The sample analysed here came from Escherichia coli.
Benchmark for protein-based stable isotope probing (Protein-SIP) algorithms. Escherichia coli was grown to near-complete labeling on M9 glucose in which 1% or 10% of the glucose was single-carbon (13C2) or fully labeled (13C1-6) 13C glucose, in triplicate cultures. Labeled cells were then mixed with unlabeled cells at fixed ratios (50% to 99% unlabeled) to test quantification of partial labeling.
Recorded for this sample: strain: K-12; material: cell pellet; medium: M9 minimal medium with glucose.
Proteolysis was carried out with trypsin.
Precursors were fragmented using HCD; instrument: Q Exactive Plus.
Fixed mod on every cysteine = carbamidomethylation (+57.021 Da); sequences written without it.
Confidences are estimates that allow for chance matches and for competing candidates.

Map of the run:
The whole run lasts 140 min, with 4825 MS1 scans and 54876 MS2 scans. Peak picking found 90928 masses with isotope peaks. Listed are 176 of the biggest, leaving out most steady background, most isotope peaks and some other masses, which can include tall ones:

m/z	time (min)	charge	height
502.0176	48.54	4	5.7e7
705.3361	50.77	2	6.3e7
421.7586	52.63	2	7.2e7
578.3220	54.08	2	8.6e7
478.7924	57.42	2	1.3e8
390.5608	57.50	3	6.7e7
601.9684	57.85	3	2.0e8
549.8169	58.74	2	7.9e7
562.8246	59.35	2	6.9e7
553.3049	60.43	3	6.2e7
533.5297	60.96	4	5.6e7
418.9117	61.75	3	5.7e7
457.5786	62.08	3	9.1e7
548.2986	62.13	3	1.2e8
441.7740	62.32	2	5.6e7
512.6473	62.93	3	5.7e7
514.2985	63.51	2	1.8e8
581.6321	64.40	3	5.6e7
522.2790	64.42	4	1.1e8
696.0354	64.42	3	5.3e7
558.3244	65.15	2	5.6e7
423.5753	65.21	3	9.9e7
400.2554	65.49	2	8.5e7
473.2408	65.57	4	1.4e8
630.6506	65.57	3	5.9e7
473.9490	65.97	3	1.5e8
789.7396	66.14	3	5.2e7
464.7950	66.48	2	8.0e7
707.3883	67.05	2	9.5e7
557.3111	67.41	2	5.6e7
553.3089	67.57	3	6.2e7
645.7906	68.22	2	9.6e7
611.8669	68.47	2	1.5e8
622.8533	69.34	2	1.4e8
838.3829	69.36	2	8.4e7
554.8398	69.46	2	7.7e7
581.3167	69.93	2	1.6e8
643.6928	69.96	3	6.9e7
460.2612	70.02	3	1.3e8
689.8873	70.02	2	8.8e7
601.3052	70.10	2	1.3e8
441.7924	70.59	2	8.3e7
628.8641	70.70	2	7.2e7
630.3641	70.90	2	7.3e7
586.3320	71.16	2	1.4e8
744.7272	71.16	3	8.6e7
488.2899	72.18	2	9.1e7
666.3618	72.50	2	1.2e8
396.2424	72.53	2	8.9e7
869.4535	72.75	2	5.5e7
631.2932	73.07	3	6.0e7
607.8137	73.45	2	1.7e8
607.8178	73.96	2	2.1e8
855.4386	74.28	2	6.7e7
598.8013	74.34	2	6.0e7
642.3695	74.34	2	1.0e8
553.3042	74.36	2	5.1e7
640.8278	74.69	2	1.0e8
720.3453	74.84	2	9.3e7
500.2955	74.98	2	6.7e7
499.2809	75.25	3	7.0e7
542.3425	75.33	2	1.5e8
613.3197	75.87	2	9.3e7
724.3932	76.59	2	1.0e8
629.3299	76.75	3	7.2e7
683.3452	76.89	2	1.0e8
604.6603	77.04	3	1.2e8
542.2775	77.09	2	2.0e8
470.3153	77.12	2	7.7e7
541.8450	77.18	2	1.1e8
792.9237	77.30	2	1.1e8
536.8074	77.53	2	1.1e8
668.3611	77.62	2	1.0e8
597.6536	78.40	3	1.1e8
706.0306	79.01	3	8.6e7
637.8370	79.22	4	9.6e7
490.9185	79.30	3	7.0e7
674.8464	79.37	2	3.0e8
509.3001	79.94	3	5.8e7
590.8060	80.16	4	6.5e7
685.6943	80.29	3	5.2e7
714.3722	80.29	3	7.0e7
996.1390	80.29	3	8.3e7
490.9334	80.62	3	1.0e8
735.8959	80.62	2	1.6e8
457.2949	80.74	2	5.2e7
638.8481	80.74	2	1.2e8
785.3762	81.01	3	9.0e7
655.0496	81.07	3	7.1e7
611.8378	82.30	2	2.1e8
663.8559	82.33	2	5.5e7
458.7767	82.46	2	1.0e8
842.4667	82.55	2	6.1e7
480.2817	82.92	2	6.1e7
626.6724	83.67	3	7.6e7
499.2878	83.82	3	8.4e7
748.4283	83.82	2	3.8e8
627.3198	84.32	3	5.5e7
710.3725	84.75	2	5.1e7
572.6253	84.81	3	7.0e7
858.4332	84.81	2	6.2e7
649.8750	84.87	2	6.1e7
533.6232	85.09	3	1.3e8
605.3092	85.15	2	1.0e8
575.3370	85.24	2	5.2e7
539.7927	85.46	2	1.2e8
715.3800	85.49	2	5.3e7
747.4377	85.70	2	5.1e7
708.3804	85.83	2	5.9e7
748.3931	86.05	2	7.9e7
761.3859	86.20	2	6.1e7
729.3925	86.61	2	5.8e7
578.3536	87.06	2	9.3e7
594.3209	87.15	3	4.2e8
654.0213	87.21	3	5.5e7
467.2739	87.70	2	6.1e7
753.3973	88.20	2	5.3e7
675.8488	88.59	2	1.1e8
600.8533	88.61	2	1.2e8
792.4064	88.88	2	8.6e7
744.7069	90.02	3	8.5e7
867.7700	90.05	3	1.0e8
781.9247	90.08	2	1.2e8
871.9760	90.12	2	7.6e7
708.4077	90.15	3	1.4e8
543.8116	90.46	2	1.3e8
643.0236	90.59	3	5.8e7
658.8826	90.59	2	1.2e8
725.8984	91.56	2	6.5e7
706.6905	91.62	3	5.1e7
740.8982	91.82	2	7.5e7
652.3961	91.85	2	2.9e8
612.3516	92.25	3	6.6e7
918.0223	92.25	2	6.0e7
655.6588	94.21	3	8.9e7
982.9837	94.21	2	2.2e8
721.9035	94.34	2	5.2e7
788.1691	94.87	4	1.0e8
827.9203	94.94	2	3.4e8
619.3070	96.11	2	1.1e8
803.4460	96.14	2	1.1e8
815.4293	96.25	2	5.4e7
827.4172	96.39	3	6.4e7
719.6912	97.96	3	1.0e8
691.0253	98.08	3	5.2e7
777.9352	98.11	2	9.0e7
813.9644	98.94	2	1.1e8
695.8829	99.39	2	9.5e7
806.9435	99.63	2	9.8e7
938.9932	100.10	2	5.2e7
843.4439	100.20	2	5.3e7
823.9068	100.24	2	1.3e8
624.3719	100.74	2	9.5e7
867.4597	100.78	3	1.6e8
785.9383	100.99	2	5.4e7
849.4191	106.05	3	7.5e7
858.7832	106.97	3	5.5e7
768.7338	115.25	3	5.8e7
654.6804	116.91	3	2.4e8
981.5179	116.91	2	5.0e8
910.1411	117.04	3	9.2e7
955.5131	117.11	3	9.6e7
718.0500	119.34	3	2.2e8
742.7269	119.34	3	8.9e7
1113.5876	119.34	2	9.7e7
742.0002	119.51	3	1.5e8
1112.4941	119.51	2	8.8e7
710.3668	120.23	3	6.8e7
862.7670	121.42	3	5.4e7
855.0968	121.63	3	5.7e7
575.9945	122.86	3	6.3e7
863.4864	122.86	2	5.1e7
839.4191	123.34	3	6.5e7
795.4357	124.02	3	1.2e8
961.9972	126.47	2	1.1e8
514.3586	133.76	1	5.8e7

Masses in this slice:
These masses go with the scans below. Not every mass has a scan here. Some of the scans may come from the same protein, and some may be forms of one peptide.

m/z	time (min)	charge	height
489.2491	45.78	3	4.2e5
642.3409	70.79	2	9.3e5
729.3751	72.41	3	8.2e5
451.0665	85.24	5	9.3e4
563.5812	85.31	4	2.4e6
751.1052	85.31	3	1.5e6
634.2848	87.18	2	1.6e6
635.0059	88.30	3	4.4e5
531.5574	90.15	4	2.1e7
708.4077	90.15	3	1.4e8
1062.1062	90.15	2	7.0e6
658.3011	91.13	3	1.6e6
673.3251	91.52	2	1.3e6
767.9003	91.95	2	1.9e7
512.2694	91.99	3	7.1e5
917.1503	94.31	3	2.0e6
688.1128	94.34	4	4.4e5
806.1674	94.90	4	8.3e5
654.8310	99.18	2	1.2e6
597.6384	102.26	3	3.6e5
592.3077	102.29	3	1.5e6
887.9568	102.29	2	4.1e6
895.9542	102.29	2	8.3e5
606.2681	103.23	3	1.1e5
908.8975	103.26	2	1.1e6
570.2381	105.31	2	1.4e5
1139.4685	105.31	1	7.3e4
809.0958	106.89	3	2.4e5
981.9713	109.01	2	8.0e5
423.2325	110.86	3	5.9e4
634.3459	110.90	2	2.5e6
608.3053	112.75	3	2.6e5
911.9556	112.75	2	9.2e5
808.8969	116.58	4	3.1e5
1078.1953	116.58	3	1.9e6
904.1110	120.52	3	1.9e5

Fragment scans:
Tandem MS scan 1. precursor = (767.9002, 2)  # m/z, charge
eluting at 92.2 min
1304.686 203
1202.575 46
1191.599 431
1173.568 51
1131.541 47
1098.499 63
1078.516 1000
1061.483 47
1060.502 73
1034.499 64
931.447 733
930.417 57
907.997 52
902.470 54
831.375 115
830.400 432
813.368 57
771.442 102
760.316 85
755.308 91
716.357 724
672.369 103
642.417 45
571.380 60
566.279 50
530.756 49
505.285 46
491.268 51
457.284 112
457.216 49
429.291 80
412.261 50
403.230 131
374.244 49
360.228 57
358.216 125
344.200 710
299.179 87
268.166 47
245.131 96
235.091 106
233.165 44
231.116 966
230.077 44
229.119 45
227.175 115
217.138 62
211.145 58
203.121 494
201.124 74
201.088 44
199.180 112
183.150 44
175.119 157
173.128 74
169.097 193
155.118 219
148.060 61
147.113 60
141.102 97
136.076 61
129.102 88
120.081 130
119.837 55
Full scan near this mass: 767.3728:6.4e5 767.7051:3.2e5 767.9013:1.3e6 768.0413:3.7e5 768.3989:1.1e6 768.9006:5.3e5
Ion assignments:
120.081  F immonium
175.119  y1
199.180  int. LL-28
201.124  int. VE-28
203.121  a2
217.138  int. ML-28
227.175  int. LL
229.119  int. VE
231.116  b2
245.131  int. ML
344.200  b3
358.216  int. MLL
374.244  int. LLF
403.230  y3
429.291  a4
457.284  b4
505.285  int. MLLF
530.756  y9-18^2
716.357  y6
813.368  y7-17
830.400  y7
931.447  y8
1060.502  y9-18
1061.483  y9-17
1078.516  y9
1191.599  y10
1304.686  y11
Call: VMLLFTNPTDVER - 99%
From: PTS system mannose-specific EIIAB component (manX, P69799)

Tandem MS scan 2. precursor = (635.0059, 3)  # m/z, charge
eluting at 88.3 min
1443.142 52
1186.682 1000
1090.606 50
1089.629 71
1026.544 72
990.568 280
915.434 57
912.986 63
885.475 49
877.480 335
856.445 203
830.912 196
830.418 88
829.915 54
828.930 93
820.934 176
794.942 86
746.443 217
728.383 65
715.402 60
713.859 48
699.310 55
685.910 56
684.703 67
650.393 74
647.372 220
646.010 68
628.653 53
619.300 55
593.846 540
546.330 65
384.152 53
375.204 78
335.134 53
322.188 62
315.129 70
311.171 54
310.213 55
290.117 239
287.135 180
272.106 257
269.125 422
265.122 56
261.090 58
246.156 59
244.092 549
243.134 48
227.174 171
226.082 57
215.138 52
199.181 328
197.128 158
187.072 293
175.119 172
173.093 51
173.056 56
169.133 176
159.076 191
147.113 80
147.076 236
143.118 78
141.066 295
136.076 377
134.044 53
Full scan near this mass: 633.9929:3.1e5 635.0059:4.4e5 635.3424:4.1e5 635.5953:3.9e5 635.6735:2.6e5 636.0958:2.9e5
Ion assignments:
147.113  y1
159.076  a2
169.133  int. PV-28
173.056  int. DG
173.093  int. TA
187.072  b2
197.128  int. PV
226.082  b3-18
244.092  b3
272.106  int. AMS-18
287.135  a4
290.117  int. AMS
310.213  int. LPV
315.129  b4
546.330  y5
593.846  y11^2
647.372  y6
650.393  y12^2
685.910  y13^2
699.310  b8-18
746.443  y7
794.942  y15^2
877.480  y8
990.568  y9
1026.544  b11
1089.629  y10
1186.682  y11
Call: ADGAMSALPVLMVTAEAKK - 99%
From: Chemotaxis protein CheY (cheY, P0AE68)

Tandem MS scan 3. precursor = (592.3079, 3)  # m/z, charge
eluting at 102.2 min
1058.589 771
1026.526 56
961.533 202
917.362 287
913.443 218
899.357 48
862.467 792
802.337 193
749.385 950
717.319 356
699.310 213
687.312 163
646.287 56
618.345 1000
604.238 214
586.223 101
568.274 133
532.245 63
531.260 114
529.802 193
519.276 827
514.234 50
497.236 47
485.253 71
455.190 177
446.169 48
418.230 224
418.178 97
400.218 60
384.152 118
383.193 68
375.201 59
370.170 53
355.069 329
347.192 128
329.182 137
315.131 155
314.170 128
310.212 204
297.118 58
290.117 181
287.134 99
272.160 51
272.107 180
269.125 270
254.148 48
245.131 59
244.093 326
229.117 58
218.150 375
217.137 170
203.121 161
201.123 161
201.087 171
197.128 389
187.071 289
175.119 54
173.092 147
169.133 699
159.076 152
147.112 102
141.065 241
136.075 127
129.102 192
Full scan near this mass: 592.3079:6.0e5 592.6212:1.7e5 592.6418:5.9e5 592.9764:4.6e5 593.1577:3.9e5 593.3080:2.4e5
Compared with scan 2, the neutral mass is about 128.09 Da lighter. Shared peaks include that scan's b2, b3, b4, b11 and y1. Shifted by that mass: that scan's y5 to 418.230 (y4 here), y6 to 519.276 (y5 here), y7 to 618.345 (y6 here), y8 to 749.385 (y7 here), y9 to 862.467 (y8 here).
Ion assignments:
129.102  y1-18
147.112  y1
159.076  a2
169.133  int. PV-28
173.092  int. TA
187.071  b2
197.128  int. PV
201.087  int. AE
201.123  y2-17
217.137  int. LM-28
218.150  y2
244.093  b3
245.131  int. LM
254.148  int. SAL-18
272.107  int. AMS-18
272.160  int. SAL
287.134  a4
290.117  int. AMS
297.118  b4-18
310.212  int. LPV
315.131  b4
329.182  y3-18
347.192  y3
400.218  y4-18
418.178  a5
418.230  y4
446.169  b5
519.276  y5
529.802  y10^2
586.223  b7-18
604.238  b7
618.345  y6
699.310  b8-18
717.319  b8
749.385  y7
862.467  y8
913.443  b10
961.533  y9
1026.526  b11
1058.589  y10
Call: ADGAMSALPVLMVTAEAK - 99%
From: Chemotaxis protein CheY (cheY, P0AE68)

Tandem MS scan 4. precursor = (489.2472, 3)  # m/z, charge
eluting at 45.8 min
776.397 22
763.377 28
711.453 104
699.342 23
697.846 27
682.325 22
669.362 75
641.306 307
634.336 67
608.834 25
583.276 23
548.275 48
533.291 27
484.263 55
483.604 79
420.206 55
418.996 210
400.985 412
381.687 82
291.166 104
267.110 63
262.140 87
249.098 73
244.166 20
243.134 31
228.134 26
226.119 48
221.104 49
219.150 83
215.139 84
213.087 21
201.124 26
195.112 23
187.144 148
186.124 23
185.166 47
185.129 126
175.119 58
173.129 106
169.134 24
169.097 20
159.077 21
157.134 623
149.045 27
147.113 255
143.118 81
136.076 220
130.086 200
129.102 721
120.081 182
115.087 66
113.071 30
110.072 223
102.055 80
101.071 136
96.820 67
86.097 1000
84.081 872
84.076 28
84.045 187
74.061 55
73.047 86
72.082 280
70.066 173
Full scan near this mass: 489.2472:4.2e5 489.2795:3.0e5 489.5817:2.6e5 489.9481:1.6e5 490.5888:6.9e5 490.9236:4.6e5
Ion assignments:
74.061  y1^2
84.045  E-18 immonium
84.081  K-17 immonium
86.097  L/I immonium
101.071  Q immonium
102.055  E immonium
129.102  y1-18
130.086  y1-17
136.076  Y immonium
147.113  y1
157.134  a2
185.129  b2
262.140  y2
548.275  y9^2
583.276  y5
641.306  y11^2
697.846  y12^2
Call: ALGELRQDGTYDK - 99%
From: Lysine/arginine/ornithine-binding periplasmic protein (argT, P09551)

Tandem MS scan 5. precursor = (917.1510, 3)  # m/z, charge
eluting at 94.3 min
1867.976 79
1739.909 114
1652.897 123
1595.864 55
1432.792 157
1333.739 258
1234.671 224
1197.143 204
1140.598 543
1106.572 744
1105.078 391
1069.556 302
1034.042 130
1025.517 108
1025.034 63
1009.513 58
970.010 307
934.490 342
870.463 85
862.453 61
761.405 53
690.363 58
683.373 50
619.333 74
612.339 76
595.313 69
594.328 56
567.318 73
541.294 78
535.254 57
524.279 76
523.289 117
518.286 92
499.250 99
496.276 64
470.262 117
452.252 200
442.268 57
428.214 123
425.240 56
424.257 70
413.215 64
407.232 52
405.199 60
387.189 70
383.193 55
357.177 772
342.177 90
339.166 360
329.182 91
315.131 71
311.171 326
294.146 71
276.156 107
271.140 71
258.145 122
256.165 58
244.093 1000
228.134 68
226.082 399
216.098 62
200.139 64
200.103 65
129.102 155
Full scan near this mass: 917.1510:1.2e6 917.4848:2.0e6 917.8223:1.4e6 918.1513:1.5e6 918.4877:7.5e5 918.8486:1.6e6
Ion assignments:
129.102  y1-18
200.103  int. AQ
200.139  int. NI-28
216.098  a2
226.082  b2-18
228.134  int. NI
244.093  b2
256.165  int. IAA
258.145  y2-18
271.140  int. AAQ
276.156  y2
329.182  a3
339.166  b3-18
342.177  int. AAAQ
357.177  b3
387.189  y3-18
405.199  y3
442.268  a4
452.252  b4-18
470.262  b4
518.286  y4
523.289  b5-18
524.279  b5-17
541.294  b5
594.328  b6-18
595.313  b6-17
612.339  b6
619.333  y5
683.373  b7
690.363  y6
761.405  y7
862.453  y8
870.463  y16^2
934.490  y18^2
970.010  y19^2
1009.513  y9
1025.034  y20-18^2
1025.517  y20-17^2
1034.042  y20^2
1069.556  y21^2
1105.078  y22^2
1106.572  y10
1140.598  y23^2
1197.143  y24^2
1234.671  y11
1333.739  y12
1432.792  y13
1595.864  y14
1652.897  y15
1739.909  y16
1867.976  y18
Call: ENIIAAAQAGASGYVVKPFTAATLEEK - 99%
From: Chemotaxis protein CheY (cheY, P0AE68)

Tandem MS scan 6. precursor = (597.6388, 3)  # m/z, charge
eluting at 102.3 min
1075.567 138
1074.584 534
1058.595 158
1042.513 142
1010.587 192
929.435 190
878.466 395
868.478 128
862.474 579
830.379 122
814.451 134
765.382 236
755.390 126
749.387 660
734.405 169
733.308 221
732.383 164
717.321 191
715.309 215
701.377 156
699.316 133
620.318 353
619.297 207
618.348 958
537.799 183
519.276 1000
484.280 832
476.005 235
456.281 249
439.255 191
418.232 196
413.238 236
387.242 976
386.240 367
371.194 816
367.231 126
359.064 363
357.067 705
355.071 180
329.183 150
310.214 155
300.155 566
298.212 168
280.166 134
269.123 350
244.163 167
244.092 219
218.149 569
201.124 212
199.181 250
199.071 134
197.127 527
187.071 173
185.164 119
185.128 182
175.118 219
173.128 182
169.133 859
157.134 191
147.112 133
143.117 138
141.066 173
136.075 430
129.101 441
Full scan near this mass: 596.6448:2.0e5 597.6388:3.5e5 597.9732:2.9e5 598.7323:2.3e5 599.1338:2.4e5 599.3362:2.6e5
Relative to scan 3, the neutral mass is about 15.99 Da heavier. The peaks in common include scan 3's b2, b3, b8, y1, y2, y4, y5 and y6. Moved by the same mass, divided by the ion's charge: scan 3's y7 to 765.382, y8 to 878.466, y10 to 1074.584, y10^2 to 537.799.
Ion assignments:
129.101  y1-18
147.112  y1
187.071  b2
201.124  y2-17
218.149  y2
244.092  b3
310.214  int. LPV
329.183  y3-18
418.232  y4
519.276  y5
537.799  y10^2
618.348  y6
699.316  b8-18
717.321  b8
765.382  y7
878.466  y8
1010.587  y10-64
1074.584  y10
Call: ADGAMSALPVLM(ox)VTAEAK - 85%; alternatively ADGAM(ox)SALPVLMVTAEAK - 10%
The doubt is over which residue is modified.
From: Chemotaxis protein CheY (cheY, P0AE68)

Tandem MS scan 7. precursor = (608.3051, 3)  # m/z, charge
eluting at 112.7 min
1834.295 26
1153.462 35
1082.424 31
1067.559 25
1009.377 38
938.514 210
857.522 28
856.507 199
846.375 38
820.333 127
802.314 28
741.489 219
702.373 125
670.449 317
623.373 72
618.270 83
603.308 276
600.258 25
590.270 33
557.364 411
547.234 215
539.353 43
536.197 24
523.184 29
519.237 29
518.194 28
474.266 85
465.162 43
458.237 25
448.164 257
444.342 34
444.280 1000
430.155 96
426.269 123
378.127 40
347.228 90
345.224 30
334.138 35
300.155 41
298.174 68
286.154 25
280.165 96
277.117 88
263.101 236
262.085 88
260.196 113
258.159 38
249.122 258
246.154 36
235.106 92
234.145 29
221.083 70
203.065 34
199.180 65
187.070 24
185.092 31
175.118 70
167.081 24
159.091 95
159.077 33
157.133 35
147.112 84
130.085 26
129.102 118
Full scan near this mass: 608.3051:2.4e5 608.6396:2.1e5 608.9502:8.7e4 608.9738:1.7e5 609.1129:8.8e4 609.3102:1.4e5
Ion assignments:
129.102  y1-18
130.085  y1-17
147.112  y1
159.077  int. AS
159.091  W immonium
167.081  int. PS-18
185.092  int. PS
187.070  int. DA
203.065  int. SD
258.159  int. WV-28
260.196  y2
262.085  b2
280.165  int. IPS-18
286.154  int. WV
298.174  int. IPS
300.155  int. DAL
334.138  int. FDA
347.228  y3
378.127  int. DFD
426.269  y4-18
430.155  b3-18
444.280  y4
448.164  b3
458.237  int. TWVA
465.162  int. SDFD
519.237  a4
539.353  y5-18
547.234  b4
557.364  y5
600.258  b5-18
618.270  b5
670.449  y6
741.489  y7
802.314  b7-18
820.333  b7
856.507  y8
1082.424  b9
1153.462  b10
Call: CTWVASDFDALIPSLK - 99%
From: Lysine/arginine/ornithine-binding periplasmic protein (argT, P09551)
Looks chimeric with: FDMEIEEDLVEEVAR (3+, m/z 608.62): y1 175.118, y2 246.154, b2 263.101, y3 345.224, y4 474.266, b4 523.184, y5 603.308, y6 702.373, b8 1009.377

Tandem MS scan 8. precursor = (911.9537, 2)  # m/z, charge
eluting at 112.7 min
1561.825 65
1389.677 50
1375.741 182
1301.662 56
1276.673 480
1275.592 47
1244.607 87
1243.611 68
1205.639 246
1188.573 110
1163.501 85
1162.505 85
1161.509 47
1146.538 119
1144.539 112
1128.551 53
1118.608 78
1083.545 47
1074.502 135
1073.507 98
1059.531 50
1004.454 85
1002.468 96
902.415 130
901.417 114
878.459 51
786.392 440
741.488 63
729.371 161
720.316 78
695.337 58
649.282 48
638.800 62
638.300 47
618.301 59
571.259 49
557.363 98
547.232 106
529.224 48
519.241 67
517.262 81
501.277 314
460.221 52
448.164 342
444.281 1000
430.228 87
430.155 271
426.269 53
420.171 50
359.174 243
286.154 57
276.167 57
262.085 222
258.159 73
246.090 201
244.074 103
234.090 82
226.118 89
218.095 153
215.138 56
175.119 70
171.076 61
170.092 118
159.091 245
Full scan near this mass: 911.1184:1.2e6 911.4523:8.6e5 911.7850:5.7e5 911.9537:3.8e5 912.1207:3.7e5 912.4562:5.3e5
The same neutral mass as scan 7, at another charge and at about the same time. The peaks in common include scan 7's b2, b3, b4, y4, y5 and y7.
Ion assignments:
159.091  W immonium
234.090  a2
244.074  b2-18
258.159  int. WV-28
262.085  b2
286.154  int. WV
420.171  a3
426.269  y4-18
430.155  b3-18
444.281  y4
448.164  b3
519.241  a4
529.224  b4-18
547.232  b4
557.363  y5
741.488  y7
1118.608  y10
1205.639  y11
1276.673  y12
1375.741  y13
1561.825  y14
Call: CTWVASDFDALIPSLK - 99%
From: Lysine/arginine/ornithine-binding periplasmic protein (argT, P09551)
Looks chimeric with: NMITGAAQMDGAILVVAATDGPMPQTR (3+, m/z 910.45): y1 175.119, b2 246.090, y2 276.167, b3 359.174, b4 460.221, y4 501.277, y6 729.371, y7 786.392, y8 901.417, y9 1002.468, y10 1073.507, y11 1144.539, y12 1243.611

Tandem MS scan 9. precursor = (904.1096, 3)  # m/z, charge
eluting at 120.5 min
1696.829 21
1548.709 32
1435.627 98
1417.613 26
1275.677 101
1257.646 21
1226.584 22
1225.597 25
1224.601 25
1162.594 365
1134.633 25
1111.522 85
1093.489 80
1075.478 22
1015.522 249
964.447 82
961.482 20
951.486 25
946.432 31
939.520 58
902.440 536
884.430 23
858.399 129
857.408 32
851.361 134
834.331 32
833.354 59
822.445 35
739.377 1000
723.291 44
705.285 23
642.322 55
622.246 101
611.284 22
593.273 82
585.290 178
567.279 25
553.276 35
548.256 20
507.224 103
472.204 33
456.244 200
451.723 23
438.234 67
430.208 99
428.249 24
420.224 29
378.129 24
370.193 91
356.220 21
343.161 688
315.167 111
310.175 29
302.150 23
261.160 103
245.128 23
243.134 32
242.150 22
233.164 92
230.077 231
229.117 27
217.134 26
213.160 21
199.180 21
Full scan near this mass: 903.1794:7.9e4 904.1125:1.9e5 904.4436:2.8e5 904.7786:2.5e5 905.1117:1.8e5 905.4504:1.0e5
Ion assignments:
217.134  int. PF-28
229.117  int. DL
230.077  b2
233.164  int. IF-28
242.150  int. QI
243.134  int. IE
245.128  int. PF
261.160  int. IF
302.150  int. PGF
310.175  y2
315.167  a3
343.161  b3
356.220  int. LIE
370.193  y6^2
378.129  int. FDD
420.224  y3-18
428.249  a4
430.208  int. PGFQ
438.234  y3
451.723  y7^2
456.244  b4
507.224  int. PFFD
567.279  b5-18
585.290  b5
593.273  int. PGFQY
622.246  int. PFFDD
642.322  y5
739.377  y6
902.440  y7
1015.522  y8
1162.594  y9
1275.677  y10
1417.613  b12-18
1435.627  b12
1548.709  b13
Call: NDLIEPFFDDTQIFIYPGFQYK - 99%
From: S-adenosylmethionine:tRNA ribosyltransferase-isomerase (queA, P0A7G0)

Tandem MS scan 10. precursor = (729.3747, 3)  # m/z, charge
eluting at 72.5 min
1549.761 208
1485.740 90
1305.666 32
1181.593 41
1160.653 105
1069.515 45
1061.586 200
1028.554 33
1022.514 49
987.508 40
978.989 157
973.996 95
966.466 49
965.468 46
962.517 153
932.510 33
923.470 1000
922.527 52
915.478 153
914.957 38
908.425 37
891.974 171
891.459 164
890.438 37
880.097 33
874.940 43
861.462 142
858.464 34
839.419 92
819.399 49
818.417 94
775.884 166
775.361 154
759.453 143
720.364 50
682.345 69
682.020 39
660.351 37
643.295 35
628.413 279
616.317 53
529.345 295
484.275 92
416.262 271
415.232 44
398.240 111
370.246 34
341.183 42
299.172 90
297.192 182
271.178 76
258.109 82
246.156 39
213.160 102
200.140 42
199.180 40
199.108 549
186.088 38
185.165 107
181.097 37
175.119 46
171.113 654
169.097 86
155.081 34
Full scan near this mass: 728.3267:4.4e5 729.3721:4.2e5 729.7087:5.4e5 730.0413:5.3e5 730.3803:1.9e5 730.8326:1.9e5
Ion assignments:
175.119  y1
246.156  y2
297.192  int. PAK
341.183  b4
416.262  y4
529.345  y5
616.317  y11-17^2
628.413  y6
682.020  y19^3
759.453  y7
839.419  y15^2
874.940  y16^2
914.957  y17-17^2
922.527  y8
923.470  y17^2
965.468  y18-17^2
973.996  y18^2
1022.514  y19^2
1305.666  y12
1549.761  y14
Call: AAPTPAKPM(ox)GPNDYMVIGLAR - 99%
From: PTS system mannose-specific EIIAB component (manX, P69799)
Looks chimeric with: GAGLVVTGTALSGEVK (2+, m/z 729.91): b3 186.088, b4 299.172, b5 398.240, y9 861.462, y10 962.517, y11 1061.586, y12 1160.653

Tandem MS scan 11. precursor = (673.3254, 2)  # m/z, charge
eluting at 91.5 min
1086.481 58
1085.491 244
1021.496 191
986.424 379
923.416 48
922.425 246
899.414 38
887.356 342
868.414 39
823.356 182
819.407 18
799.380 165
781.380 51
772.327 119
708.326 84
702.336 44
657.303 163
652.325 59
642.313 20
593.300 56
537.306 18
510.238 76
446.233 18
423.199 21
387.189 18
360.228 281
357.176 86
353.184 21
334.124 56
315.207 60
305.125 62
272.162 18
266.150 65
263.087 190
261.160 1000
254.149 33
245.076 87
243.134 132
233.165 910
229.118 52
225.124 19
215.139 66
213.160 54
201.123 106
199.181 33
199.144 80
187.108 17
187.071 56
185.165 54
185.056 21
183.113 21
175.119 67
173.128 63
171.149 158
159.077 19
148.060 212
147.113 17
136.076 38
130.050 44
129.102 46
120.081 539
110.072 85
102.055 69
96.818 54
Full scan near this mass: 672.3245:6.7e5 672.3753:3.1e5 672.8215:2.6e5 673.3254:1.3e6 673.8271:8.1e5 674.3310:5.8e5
Ion assignments:
120.081  F immonium
171.149  int. VV-28
175.119  y1
185.165  int. LV-28
199.144  int. VV
213.160  int. LV
233.165  a2
261.160  b2
305.125  y2-17
360.228  b3
423.199  y3
446.233  y4-64
510.238  y4
593.300  y5-64
657.303  y5
708.326  y6-64
772.327  y6
823.356  y7-64
887.356  y7
922.425  y8-64
986.424  y8
1021.496  y9-64
1085.491  y9
Call: FLVVDDFSTM(ox)R - 99%
From: Chemotaxis protein CheY (cheY, P0AE68)

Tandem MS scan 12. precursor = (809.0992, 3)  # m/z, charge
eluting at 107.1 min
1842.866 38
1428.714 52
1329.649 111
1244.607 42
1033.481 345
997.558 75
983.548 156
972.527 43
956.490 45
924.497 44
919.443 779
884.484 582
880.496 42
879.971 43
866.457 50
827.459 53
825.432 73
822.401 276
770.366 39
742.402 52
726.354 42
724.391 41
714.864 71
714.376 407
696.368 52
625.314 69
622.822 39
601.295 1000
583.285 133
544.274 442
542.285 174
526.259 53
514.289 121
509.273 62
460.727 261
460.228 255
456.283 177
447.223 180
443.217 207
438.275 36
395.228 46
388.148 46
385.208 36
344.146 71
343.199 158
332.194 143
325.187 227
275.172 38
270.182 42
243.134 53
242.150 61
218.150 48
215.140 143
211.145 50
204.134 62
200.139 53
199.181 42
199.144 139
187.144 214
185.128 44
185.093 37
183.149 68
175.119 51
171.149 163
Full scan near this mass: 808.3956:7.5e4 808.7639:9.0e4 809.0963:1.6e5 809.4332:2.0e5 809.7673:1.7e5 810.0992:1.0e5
Ion assignments:
171.149  a2
187.144  int. LT-28
199.144  b2
204.134  y2
215.140  int. LT
243.134  int. EI
270.182  int. IVG
275.172  y3
332.194  y4
344.146  int. VED
388.148  int. NSGE
443.217  b4
447.223  y5
514.289  a5
542.285  b5
544.274  y6
601.295  y7
714.376  y8
724.391  b7-18
742.402  b7
825.432  b8-18
827.459  y9
884.484  y10
924.497  b9-18
983.548  y11
1329.649  b13
Call: VVEDVSLTVNSGEIVGLLGPN(deam)GAGK - 99%
From: Lipopolysaccharide export system ATP-binding protein LptB (lptB, P0A9V3)

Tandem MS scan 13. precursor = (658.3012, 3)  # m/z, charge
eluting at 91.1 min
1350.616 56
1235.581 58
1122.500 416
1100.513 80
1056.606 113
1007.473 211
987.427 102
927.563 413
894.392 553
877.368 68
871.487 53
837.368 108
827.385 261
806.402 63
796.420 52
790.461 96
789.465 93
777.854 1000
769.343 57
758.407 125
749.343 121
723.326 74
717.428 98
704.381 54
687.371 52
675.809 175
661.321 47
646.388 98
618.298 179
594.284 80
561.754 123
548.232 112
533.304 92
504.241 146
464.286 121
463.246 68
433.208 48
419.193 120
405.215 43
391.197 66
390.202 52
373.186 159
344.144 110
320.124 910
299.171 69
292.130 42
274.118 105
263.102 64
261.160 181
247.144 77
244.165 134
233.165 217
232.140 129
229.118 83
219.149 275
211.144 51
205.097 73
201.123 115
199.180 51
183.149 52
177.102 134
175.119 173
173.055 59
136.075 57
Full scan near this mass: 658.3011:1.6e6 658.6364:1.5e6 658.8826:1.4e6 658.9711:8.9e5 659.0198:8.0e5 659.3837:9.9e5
Ion assignments:
173.055  b2
175.119  y1
177.102  int. GF-28
201.123  int. DI-28
205.097  int. GF
219.149  int. FV-28
229.118  int. DI
247.144  int. FV
263.102  int. DF
292.130  a3
320.124  b3
344.144  int. DID
391.197  a4
419.193  b4
433.208  int. GFDI
463.246  y3
504.241  y8^2
561.754  y9^2
594.284  y4
618.298  y10^2
675.809  y11^2
723.326  y5
749.343  y12^2
769.343  y13-17^2
777.854  y13^2
827.385  y14^2
837.368  y6
877.368  y7-17
894.392  y7
1007.473  y8
1122.500  y9
1235.581  y10
1350.616  y11
Call: GDFVGFDIDLGNEMCKR - 99%
From: Lysine/arginine/ornithine-binding periplasmic protein (argT, P09551)
Looks chimeric with: IFEPLALTTGVR (2+, m/z 658.88): b2 261.160, b3 390.202, y5 533.304, y6 646.388, y7 717.428, y9 927.563, y10 1056.606

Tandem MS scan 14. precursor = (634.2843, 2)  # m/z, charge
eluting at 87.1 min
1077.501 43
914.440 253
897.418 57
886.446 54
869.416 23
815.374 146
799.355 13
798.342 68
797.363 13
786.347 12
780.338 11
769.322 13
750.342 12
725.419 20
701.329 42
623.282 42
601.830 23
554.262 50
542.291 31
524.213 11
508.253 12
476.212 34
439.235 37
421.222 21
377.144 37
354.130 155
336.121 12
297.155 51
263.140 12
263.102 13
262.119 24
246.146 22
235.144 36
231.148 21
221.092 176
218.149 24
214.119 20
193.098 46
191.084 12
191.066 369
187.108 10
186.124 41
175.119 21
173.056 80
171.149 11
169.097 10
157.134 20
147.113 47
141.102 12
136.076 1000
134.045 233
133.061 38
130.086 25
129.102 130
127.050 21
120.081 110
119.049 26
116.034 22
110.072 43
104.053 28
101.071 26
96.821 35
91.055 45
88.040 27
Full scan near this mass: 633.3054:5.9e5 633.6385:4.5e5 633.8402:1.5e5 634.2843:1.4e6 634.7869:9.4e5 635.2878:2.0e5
Ion assignments:
88.040  D immonium
116.034  y1-18
120.081  F immonium
134.045  y1
136.076  Y immonium
173.056  y2-18
186.124  int. NV-28
191.066  y2
193.098  int. YG-28
214.119  int. NV
221.092  int. YG
235.144  int. VY-28
262.119  int. FN
263.102  int. FD
263.140  int. VY
336.121  y3-18
354.130  y3
377.144  int. DFN
421.222  b3-18
439.235  b3
476.212  int. DFNV
524.213  int. FDFN
554.262  b4
701.329  b5
797.363  b6-18
798.342  b6-17
815.374  b6
886.446  a7
897.418  b7-17
914.440  b7
1077.501  b8
Call: KYFDFNVYGD - 99%
From: Lysine/arginine/ornithine-binding periplasmic protein (argT, P09551)

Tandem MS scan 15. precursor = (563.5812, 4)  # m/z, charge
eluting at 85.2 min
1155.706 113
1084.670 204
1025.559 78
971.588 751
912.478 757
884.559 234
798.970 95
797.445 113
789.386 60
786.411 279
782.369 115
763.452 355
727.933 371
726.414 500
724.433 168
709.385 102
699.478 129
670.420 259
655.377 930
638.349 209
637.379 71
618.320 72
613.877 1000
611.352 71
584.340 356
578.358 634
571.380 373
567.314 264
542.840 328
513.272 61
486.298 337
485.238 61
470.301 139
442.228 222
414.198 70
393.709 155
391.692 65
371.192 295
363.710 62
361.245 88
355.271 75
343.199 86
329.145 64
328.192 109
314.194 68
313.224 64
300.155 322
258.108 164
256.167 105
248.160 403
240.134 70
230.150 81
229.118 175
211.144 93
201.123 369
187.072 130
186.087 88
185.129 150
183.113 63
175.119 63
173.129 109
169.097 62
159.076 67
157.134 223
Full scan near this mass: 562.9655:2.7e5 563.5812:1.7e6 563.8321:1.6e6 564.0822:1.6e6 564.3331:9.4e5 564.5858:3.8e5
Ion assignments:
157.134  int. LA-28
159.076  int. AD-28
173.129  int. IS-28
183.113  int. IS-18
185.129  int. LA
186.087  int. NA
187.072  int. AD
201.123  int. IS
211.144  int. PL
229.118  int. LD
230.150  y2-18
248.160  y2
256.167  int. LAA
258.108  int. AAD
300.155  int. ADL
328.192  b6^2
329.145  int. AAAD
343.199  int. AAIS
355.271  b3
361.245  y3
363.710  b7^2
371.192  int. AADL
414.198  int. LDNA
470.301  b4
486.298  y9^2
542.840  y10^2
567.314  b5-17
571.380  y5
578.358  y11^2
584.340  b5
613.877  y12^2
638.349  b6-17
655.377  b6
670.420  y13^2
699.478  y6
709.385  b7-17
726.414  b7
727.933  y14^2
763.452  y15^2
797.445  b8
798.970  y16^2
884.559  y8
912.478  b9
971.588  y9
1025.559  b10
1084.670  y10
1155.706  y11
Call: KLLDNAAADLAAISGQKPLITK - 99%
From: Large ribosomal subunit protein uL5 (rplE, P62401)

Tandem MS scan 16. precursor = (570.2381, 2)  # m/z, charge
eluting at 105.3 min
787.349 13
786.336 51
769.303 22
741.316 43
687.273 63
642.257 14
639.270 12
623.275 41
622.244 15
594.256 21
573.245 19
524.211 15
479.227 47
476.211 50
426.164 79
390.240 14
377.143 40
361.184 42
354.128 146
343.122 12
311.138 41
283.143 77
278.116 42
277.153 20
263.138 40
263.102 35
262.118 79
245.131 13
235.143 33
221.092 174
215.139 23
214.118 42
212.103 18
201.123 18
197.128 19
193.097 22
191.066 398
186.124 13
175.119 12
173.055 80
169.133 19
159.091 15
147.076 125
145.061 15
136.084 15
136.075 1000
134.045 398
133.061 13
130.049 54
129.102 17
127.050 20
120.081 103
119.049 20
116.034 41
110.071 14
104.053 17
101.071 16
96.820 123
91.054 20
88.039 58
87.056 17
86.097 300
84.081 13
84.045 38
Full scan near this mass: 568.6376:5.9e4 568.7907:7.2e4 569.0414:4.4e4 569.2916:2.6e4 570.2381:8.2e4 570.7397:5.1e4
Against scan 14, the neutral mass is about 128.09 Da lighter. Shared peaks include scan 14's y1, y2 and y3. Shifted by that mass: that scan's b3 to 311.138 (b2 here), b4 to 426.164 (b3 here), b6 to 687.273 (b5 here), b7 to 786.336 (b6 here).
Ion assignments:
87.056  N immonium
88.039  D immonium
116.034  y1-18
120.081  F immonium
134.045  y1
136.075  Y immonium
173.055  y2-18
186.124  int. NV-28
191.066  y2
193.097  int. YG-28
214.118  int. NV
221.092  int. YG
235.143  int. VY-28
262.118  int. FN
263.102  int. FD
263.138  int. VY
283.143  a2
311.138  b2
354.128  y3
361.184  int. FNV
377.143  int. DFN
426.164  b3
476.211  int. DFNV
524.211  int. FDFN
687.273  b5
786.336  b6
Call: YFDFNVYGD - 99%
From: Lysine/arginine/ornithine-binding periplasmic protein (argT, P09551)

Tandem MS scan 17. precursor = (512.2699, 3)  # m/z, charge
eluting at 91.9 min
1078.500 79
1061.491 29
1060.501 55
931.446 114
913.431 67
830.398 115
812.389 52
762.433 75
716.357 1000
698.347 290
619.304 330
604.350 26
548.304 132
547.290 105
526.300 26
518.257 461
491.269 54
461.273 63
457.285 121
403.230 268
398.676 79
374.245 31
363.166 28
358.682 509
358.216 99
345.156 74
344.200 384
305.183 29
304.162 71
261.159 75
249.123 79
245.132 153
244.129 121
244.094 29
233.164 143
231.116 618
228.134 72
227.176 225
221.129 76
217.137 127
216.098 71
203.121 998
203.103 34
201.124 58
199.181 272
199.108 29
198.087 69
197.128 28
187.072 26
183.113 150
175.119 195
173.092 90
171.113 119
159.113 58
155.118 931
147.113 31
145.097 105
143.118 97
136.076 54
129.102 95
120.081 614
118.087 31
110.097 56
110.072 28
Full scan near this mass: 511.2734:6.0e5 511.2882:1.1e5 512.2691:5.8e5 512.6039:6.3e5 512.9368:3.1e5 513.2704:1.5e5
Same neutral mass as scan 1, at another charge and at about the same time. The peaks in common include scan 1's b2, b3, b4, y1, y3, y6, y7 and y8.
Ion assignments:
120.081  F immonium
171.113  int. PT-28
175.119  y1
198.087  int. TN-18
199.108  int. PT
199.181  int. LL-28
203.121  a2
216.098  int. TN
217.137  int. ML-28
221.129  int. FT-28
227.176  int. LL
231.116  b2
233.164  int. LF-28
245.132  int. ML
249.123  int. FT
261.159  int. LF
304.162  y2
344.200  b3
345.156  int. FTN-18
358.216  int. MLL
358.682  y6^2
363.166  int. FTN
374.245  int. LLF
403.230  y3
457.285  b4
518.257  y4
604.350  b5
619.304  y5
698.347  y6-18
716.357  y6
812.389  y7-18
830.398  y7
913.431  y8-18
931.446  y8
1060.501  y9-18
1061.491  y9-17
Call: VMLLFTNPTDVER - 99%
From: PTS system mannose-specific EIIAB component (manX, P69799)
Looks chimeric with: TALNFVQTLSGVASK (3+, m/z 512.62): y1 147.113, b2 173.092, y3 305.183, y5 461.273, b5 547.290, y6 548.304, y8 762.433

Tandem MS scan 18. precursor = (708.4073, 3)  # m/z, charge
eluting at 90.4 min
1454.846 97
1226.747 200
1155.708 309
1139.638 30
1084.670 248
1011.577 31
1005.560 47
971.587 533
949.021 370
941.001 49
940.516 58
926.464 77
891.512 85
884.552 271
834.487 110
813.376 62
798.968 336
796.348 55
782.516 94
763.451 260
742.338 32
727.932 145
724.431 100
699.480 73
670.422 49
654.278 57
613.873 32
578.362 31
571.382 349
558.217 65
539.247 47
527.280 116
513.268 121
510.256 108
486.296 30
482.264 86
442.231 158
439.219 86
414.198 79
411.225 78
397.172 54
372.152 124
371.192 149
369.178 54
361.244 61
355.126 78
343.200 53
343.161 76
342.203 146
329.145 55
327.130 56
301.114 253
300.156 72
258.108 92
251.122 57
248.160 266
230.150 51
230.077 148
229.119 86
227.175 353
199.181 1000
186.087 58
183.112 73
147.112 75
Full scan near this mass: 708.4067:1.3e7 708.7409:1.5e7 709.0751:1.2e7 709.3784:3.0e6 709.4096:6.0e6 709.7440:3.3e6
Relative to scan 15, the neutral mass is about 128.10 Da lighter. Shared peaks include that scan's y10, y11, y11^2, y12^2, y13^2, y14^2, y15^2 and y16^2. Shifted by that mass: scan 15's b3 to 227.175 (b2 here), b4 to 342.203 (b3 here), b6 to 527.280 (b5 here).
Ion assignments:
147.112  y1
186.087  int. NA
199.181  a2
227.175  b2
229.119  int. LD
230.077  int. DN
230.150  y2-18
248.160  y2
258.108  int. AAD
300.156  int. ADL
301.114  int. DNA
329.145  int. AAAD
342.203  b3
343.161  int. LDN
361.244  y3
371.192  int. AADL
372.152  int. DNAA
414.198  int. LDNA
439.219  b4-17
486.296  y9^2
510.256  b5-17
527.280  b5
571.382  y5
578.362  y11^2
613.873  y12^2
670.422  y13^2
699.480  y6
727.932  y14^2
763.451  y15^2
798.968  y16^2
834.487  y17^2
884.552  y8
891.512  y18^2
940.516  y19-17^2
949.021  y19^2
971.587  y9
1005.560  y20^2
1084.670  y10
1155.708  y11
1226.747  y12
1454.846  y14
Call: LLDNAAADLAAISGQKPLITK - 99%
From: Large ribosomal subunit protein uL5 (rplE, P62401)

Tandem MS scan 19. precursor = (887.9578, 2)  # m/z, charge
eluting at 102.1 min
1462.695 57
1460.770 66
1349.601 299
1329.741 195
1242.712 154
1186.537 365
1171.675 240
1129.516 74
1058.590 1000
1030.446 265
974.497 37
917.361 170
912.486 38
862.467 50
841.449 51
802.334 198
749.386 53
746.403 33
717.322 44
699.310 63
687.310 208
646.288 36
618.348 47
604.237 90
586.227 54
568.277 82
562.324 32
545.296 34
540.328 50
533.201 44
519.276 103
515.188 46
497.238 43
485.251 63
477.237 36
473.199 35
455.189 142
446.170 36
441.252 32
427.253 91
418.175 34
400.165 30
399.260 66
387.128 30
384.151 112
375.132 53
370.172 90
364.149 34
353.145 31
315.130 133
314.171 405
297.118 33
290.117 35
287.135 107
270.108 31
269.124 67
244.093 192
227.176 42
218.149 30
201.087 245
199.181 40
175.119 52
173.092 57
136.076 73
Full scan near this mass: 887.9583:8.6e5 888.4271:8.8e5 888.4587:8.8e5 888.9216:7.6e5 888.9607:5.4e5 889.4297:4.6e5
The same neutral mass as scan 3, in a different charge state and at about the same time. The peaks in common include scan 3's b7, b8, y2, y5, y6, y7, y8 and y10.
Ion assignments:
218.149  y2
244.093  b3
287.135  a4
290.117  int. AMS
297.118  b4-18
315.130  b4
375.132  int. DGAM
418.175  a5
441.252  int. PVLM
446.170  b5
515.188  b6-18
519.276  y5
533.201  b6
586.227  b7-18
604.237  b7
618.348  y6
699.310  b8-18
717.322  b8
749.386  y7
862.467  y8
1058.590  y10
1171.675  y11
1242.712  y12
1329.741  y13
1460.770  y14
Call: ADGAMSALPVLMVTAEAK - 99%
From: Chemotaxis protein CheY (cheY, P0AE68)

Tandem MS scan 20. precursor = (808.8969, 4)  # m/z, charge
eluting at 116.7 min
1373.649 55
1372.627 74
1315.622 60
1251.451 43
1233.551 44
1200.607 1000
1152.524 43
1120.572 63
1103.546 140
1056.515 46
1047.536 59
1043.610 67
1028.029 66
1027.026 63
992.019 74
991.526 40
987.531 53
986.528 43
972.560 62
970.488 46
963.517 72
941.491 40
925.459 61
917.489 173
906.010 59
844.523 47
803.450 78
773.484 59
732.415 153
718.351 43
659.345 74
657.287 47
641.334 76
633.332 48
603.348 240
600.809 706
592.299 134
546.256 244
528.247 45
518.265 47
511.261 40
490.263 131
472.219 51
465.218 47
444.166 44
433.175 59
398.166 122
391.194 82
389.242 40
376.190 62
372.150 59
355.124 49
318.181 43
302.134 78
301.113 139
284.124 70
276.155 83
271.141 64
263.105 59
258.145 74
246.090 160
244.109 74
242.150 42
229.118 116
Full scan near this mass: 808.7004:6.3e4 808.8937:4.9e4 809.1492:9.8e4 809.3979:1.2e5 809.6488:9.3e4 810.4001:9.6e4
Ion assignments:
229.118  int. ID
244.109  int. GW
258.145  y2-18
263.105  int. DF
271.141  int. NVG
276.155  y2
284.124  b3-18
301.113  int. GEN
302.134  b3
372.150  int. QEN
389.242  y3
398.166  int. PGEN
433.175  b4
472.219  int. GWID
518.265  a5
528.247  b5-18
546.256  b5
592.299  y11-17^2
600.809  y11^2
641.334  b6-18
659.345  b6
732.415  y6
803.450  y7
917.489  y8
1103.546  y10
1200.607  y11
1315.622  b12
1372.627  b13
Call: TAEMLLGEQENVGWIDFVPGENAETLIEK - 90%
From: PTS system mannose-specific EIIAB component (manX, P69799)

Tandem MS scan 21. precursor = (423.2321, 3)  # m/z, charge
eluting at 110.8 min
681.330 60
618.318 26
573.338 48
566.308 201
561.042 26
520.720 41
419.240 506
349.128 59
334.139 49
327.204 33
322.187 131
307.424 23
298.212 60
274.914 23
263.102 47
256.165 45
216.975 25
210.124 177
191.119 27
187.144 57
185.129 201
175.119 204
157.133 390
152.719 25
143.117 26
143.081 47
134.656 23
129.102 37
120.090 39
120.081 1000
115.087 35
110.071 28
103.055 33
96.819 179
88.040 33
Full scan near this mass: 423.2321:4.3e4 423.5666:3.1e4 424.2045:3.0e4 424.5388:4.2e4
Ion assignments:
88.040  D immonium
115.087  int. AA-28
120.081  F immonium
143.081  int. AA
157.133  a2
175.119  y1
185.129  b2
210.124  y3^2
256.165  int. LAA
263.102  int. FD
298.212  b3
322.187  y2
334.139  int. AFD
419.240  y3
566.308  y4
681.330  y5
Call: ALLAAFDFPFR - 99%
From: Large ribosomal subunit protein uL5 (rplE, P62401)

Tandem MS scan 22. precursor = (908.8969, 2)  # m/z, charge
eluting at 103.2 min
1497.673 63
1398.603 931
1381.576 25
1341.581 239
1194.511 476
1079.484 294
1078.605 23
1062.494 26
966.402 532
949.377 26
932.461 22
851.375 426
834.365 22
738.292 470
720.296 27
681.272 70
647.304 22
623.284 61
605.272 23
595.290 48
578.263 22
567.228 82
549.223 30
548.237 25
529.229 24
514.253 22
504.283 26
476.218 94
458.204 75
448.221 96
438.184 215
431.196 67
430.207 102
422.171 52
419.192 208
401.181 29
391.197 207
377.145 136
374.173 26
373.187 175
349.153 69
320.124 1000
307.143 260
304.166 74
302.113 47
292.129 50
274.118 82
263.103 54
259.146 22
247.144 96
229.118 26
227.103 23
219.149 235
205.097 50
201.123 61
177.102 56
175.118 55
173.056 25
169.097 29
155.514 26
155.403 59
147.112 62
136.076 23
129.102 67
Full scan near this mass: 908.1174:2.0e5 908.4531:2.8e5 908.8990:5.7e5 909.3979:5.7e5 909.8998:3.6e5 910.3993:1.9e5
Compared with scan 13, this peptide measures about 156.10 Da lighter. Shared peaks include scan 13's b2, b3 and b4. Moved by the same mass: scan 13's y3 to 307.143 (y2 here), y4 to 438.184 (y3 here), y5 to 567.228 (y4 here), y6 to 681.272 (y5 here), y7 to 738.292 (y6 here).
Ion assignments:
129.102  y1-18
147.112  y1
173.056  b2
177.102  int. GF-28
201.123  int. DI-28
205.097  int. GF
219.149  int. FV-28
229.118  int. DI
247.144  int. FV
263.103  int. DF
292.129  a3
302.113  b3-18
304.166  int. FVG
307.143  y2
320.124  b3
391.197  a4
401.181  b4-18
419.192  b4
438.184  y3
448.221  a5
458.204  b5-18
476.218  b5
567.228  y4
595.290  a6
605.272  b6-18
623.284  b6
681.272  y5
720.296  b7-18
738.292  y6
851.375  y7
949.377  y8-17
1194.511  y10
1341.581  y11
1381.576  y12-17
1398.603  y12
1497.673  y13
Call: GDFVGFDIDLGNEMCK - 99%
From: Lysine/arginine/ornithine-binding periplasmic protein (argT, P09551)

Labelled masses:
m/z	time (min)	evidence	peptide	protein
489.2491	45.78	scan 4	ALGELRQDGTYDK	argT
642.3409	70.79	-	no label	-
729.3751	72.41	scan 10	AAPTPAKPM(ox)GPNDYMVIGLAR	manX
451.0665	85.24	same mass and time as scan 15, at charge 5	KLLDNAAADLAAISGQKPLITK	rplE
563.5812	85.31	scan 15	KLLDNAAADLAAISGQKPLITK	rplE
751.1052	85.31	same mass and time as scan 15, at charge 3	KLLDNAAADLAAISGQKPLITK	rplE
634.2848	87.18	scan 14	KYFDFNVYGD	argT
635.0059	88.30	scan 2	ADGAMSALPVLMVTAEAKK	cheY
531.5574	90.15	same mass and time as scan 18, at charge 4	LLDNAAADLAAISGQKPLITK	rplE
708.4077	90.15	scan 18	LLDNAAADLAAISGQKPLITK	rplE
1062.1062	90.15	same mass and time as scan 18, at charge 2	LLDNAAADLAAISGQKPLITK	rplE
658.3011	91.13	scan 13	GDFVGFDIDLGNEMCKR	argT
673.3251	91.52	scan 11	FLVVDDFSTM(ox)R	cheY
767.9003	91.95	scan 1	VMLLFTNPTDVER	manX
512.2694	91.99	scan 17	VMLLFTNPTDVER	manX
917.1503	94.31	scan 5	ENIIAAAQAGASGYVVKPFTAATLEEK	cheY
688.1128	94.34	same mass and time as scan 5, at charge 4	ENIIAAAQAGASGYVVKPFTAATLEEK	cheY
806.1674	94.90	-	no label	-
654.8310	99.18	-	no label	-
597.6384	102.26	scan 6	ADGAMSALPVLM(ox)VTAEAK (site uncertain)	cheY
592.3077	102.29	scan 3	ADGAMSALPVLMVTAEAK	cheY
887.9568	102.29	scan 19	ADGAMSALPVLMVTAEAK	cheY
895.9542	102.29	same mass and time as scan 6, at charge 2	ADGAMSALPVLM(ox)VTAEAK (site uncertain)	cheY
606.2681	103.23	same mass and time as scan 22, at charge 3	GDFVGFDIDLGNEMCK	argT
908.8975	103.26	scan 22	GDFVGFDIDLGNEMCK	argT
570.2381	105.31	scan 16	YFDFNVYGD	argT
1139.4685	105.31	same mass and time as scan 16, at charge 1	YFDFNVYGD	argT
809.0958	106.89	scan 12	VVEDVSLTVNSGEIVGLLGPN(deam)GAGK	lptB
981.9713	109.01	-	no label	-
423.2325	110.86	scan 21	ALLAAFDFPFR	rplE
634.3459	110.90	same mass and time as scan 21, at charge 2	ALLAAFDFPFR	rplE
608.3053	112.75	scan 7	CTWVASDFDALIPSLK	argT
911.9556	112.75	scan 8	CTWVASDFDALIPSLK	argT
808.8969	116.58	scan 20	TAEMLLGEQENVGWIDFVPGENAETLIEK	manX
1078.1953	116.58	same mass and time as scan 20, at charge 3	TAEMLLGEQENVGWIDFVPGENAETLIEK	manX
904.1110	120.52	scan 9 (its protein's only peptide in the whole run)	NDLIEPFFDDTQIFIYPGFQYK	queA (rests on one peptide)

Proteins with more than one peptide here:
- Scans 1, 10, 17 and 20: 3 peptides of PTS system mannose-specific EIIAB component (manX, P69799). These scans cover residues 20-48, 148-168 and 240-252 of its 323 residues.
- Scans 2, 3, 5, 6, 11 and 19: 4 peptides of Chemotaxis protein CheY (cheY, P0AE68). These scans cover residues 8-18 and 74-119 of its 129 residues.
- Scans 4, 7, 8, 13, 14, 16 and 22: 6 peptides of Lysine/arginine/ornithine-binding periplasmic protein (argT, P09551). These scans cover residues 46-62, 67-82, 235-247 and 251-260 of its 260 residues.
- Scans 15, 18 and 21: 3 peptides of Large ribosomal subunit protein uL5 (rplE, P62401). These scans cover residues 48-69 and 168-178 of its 179 residues.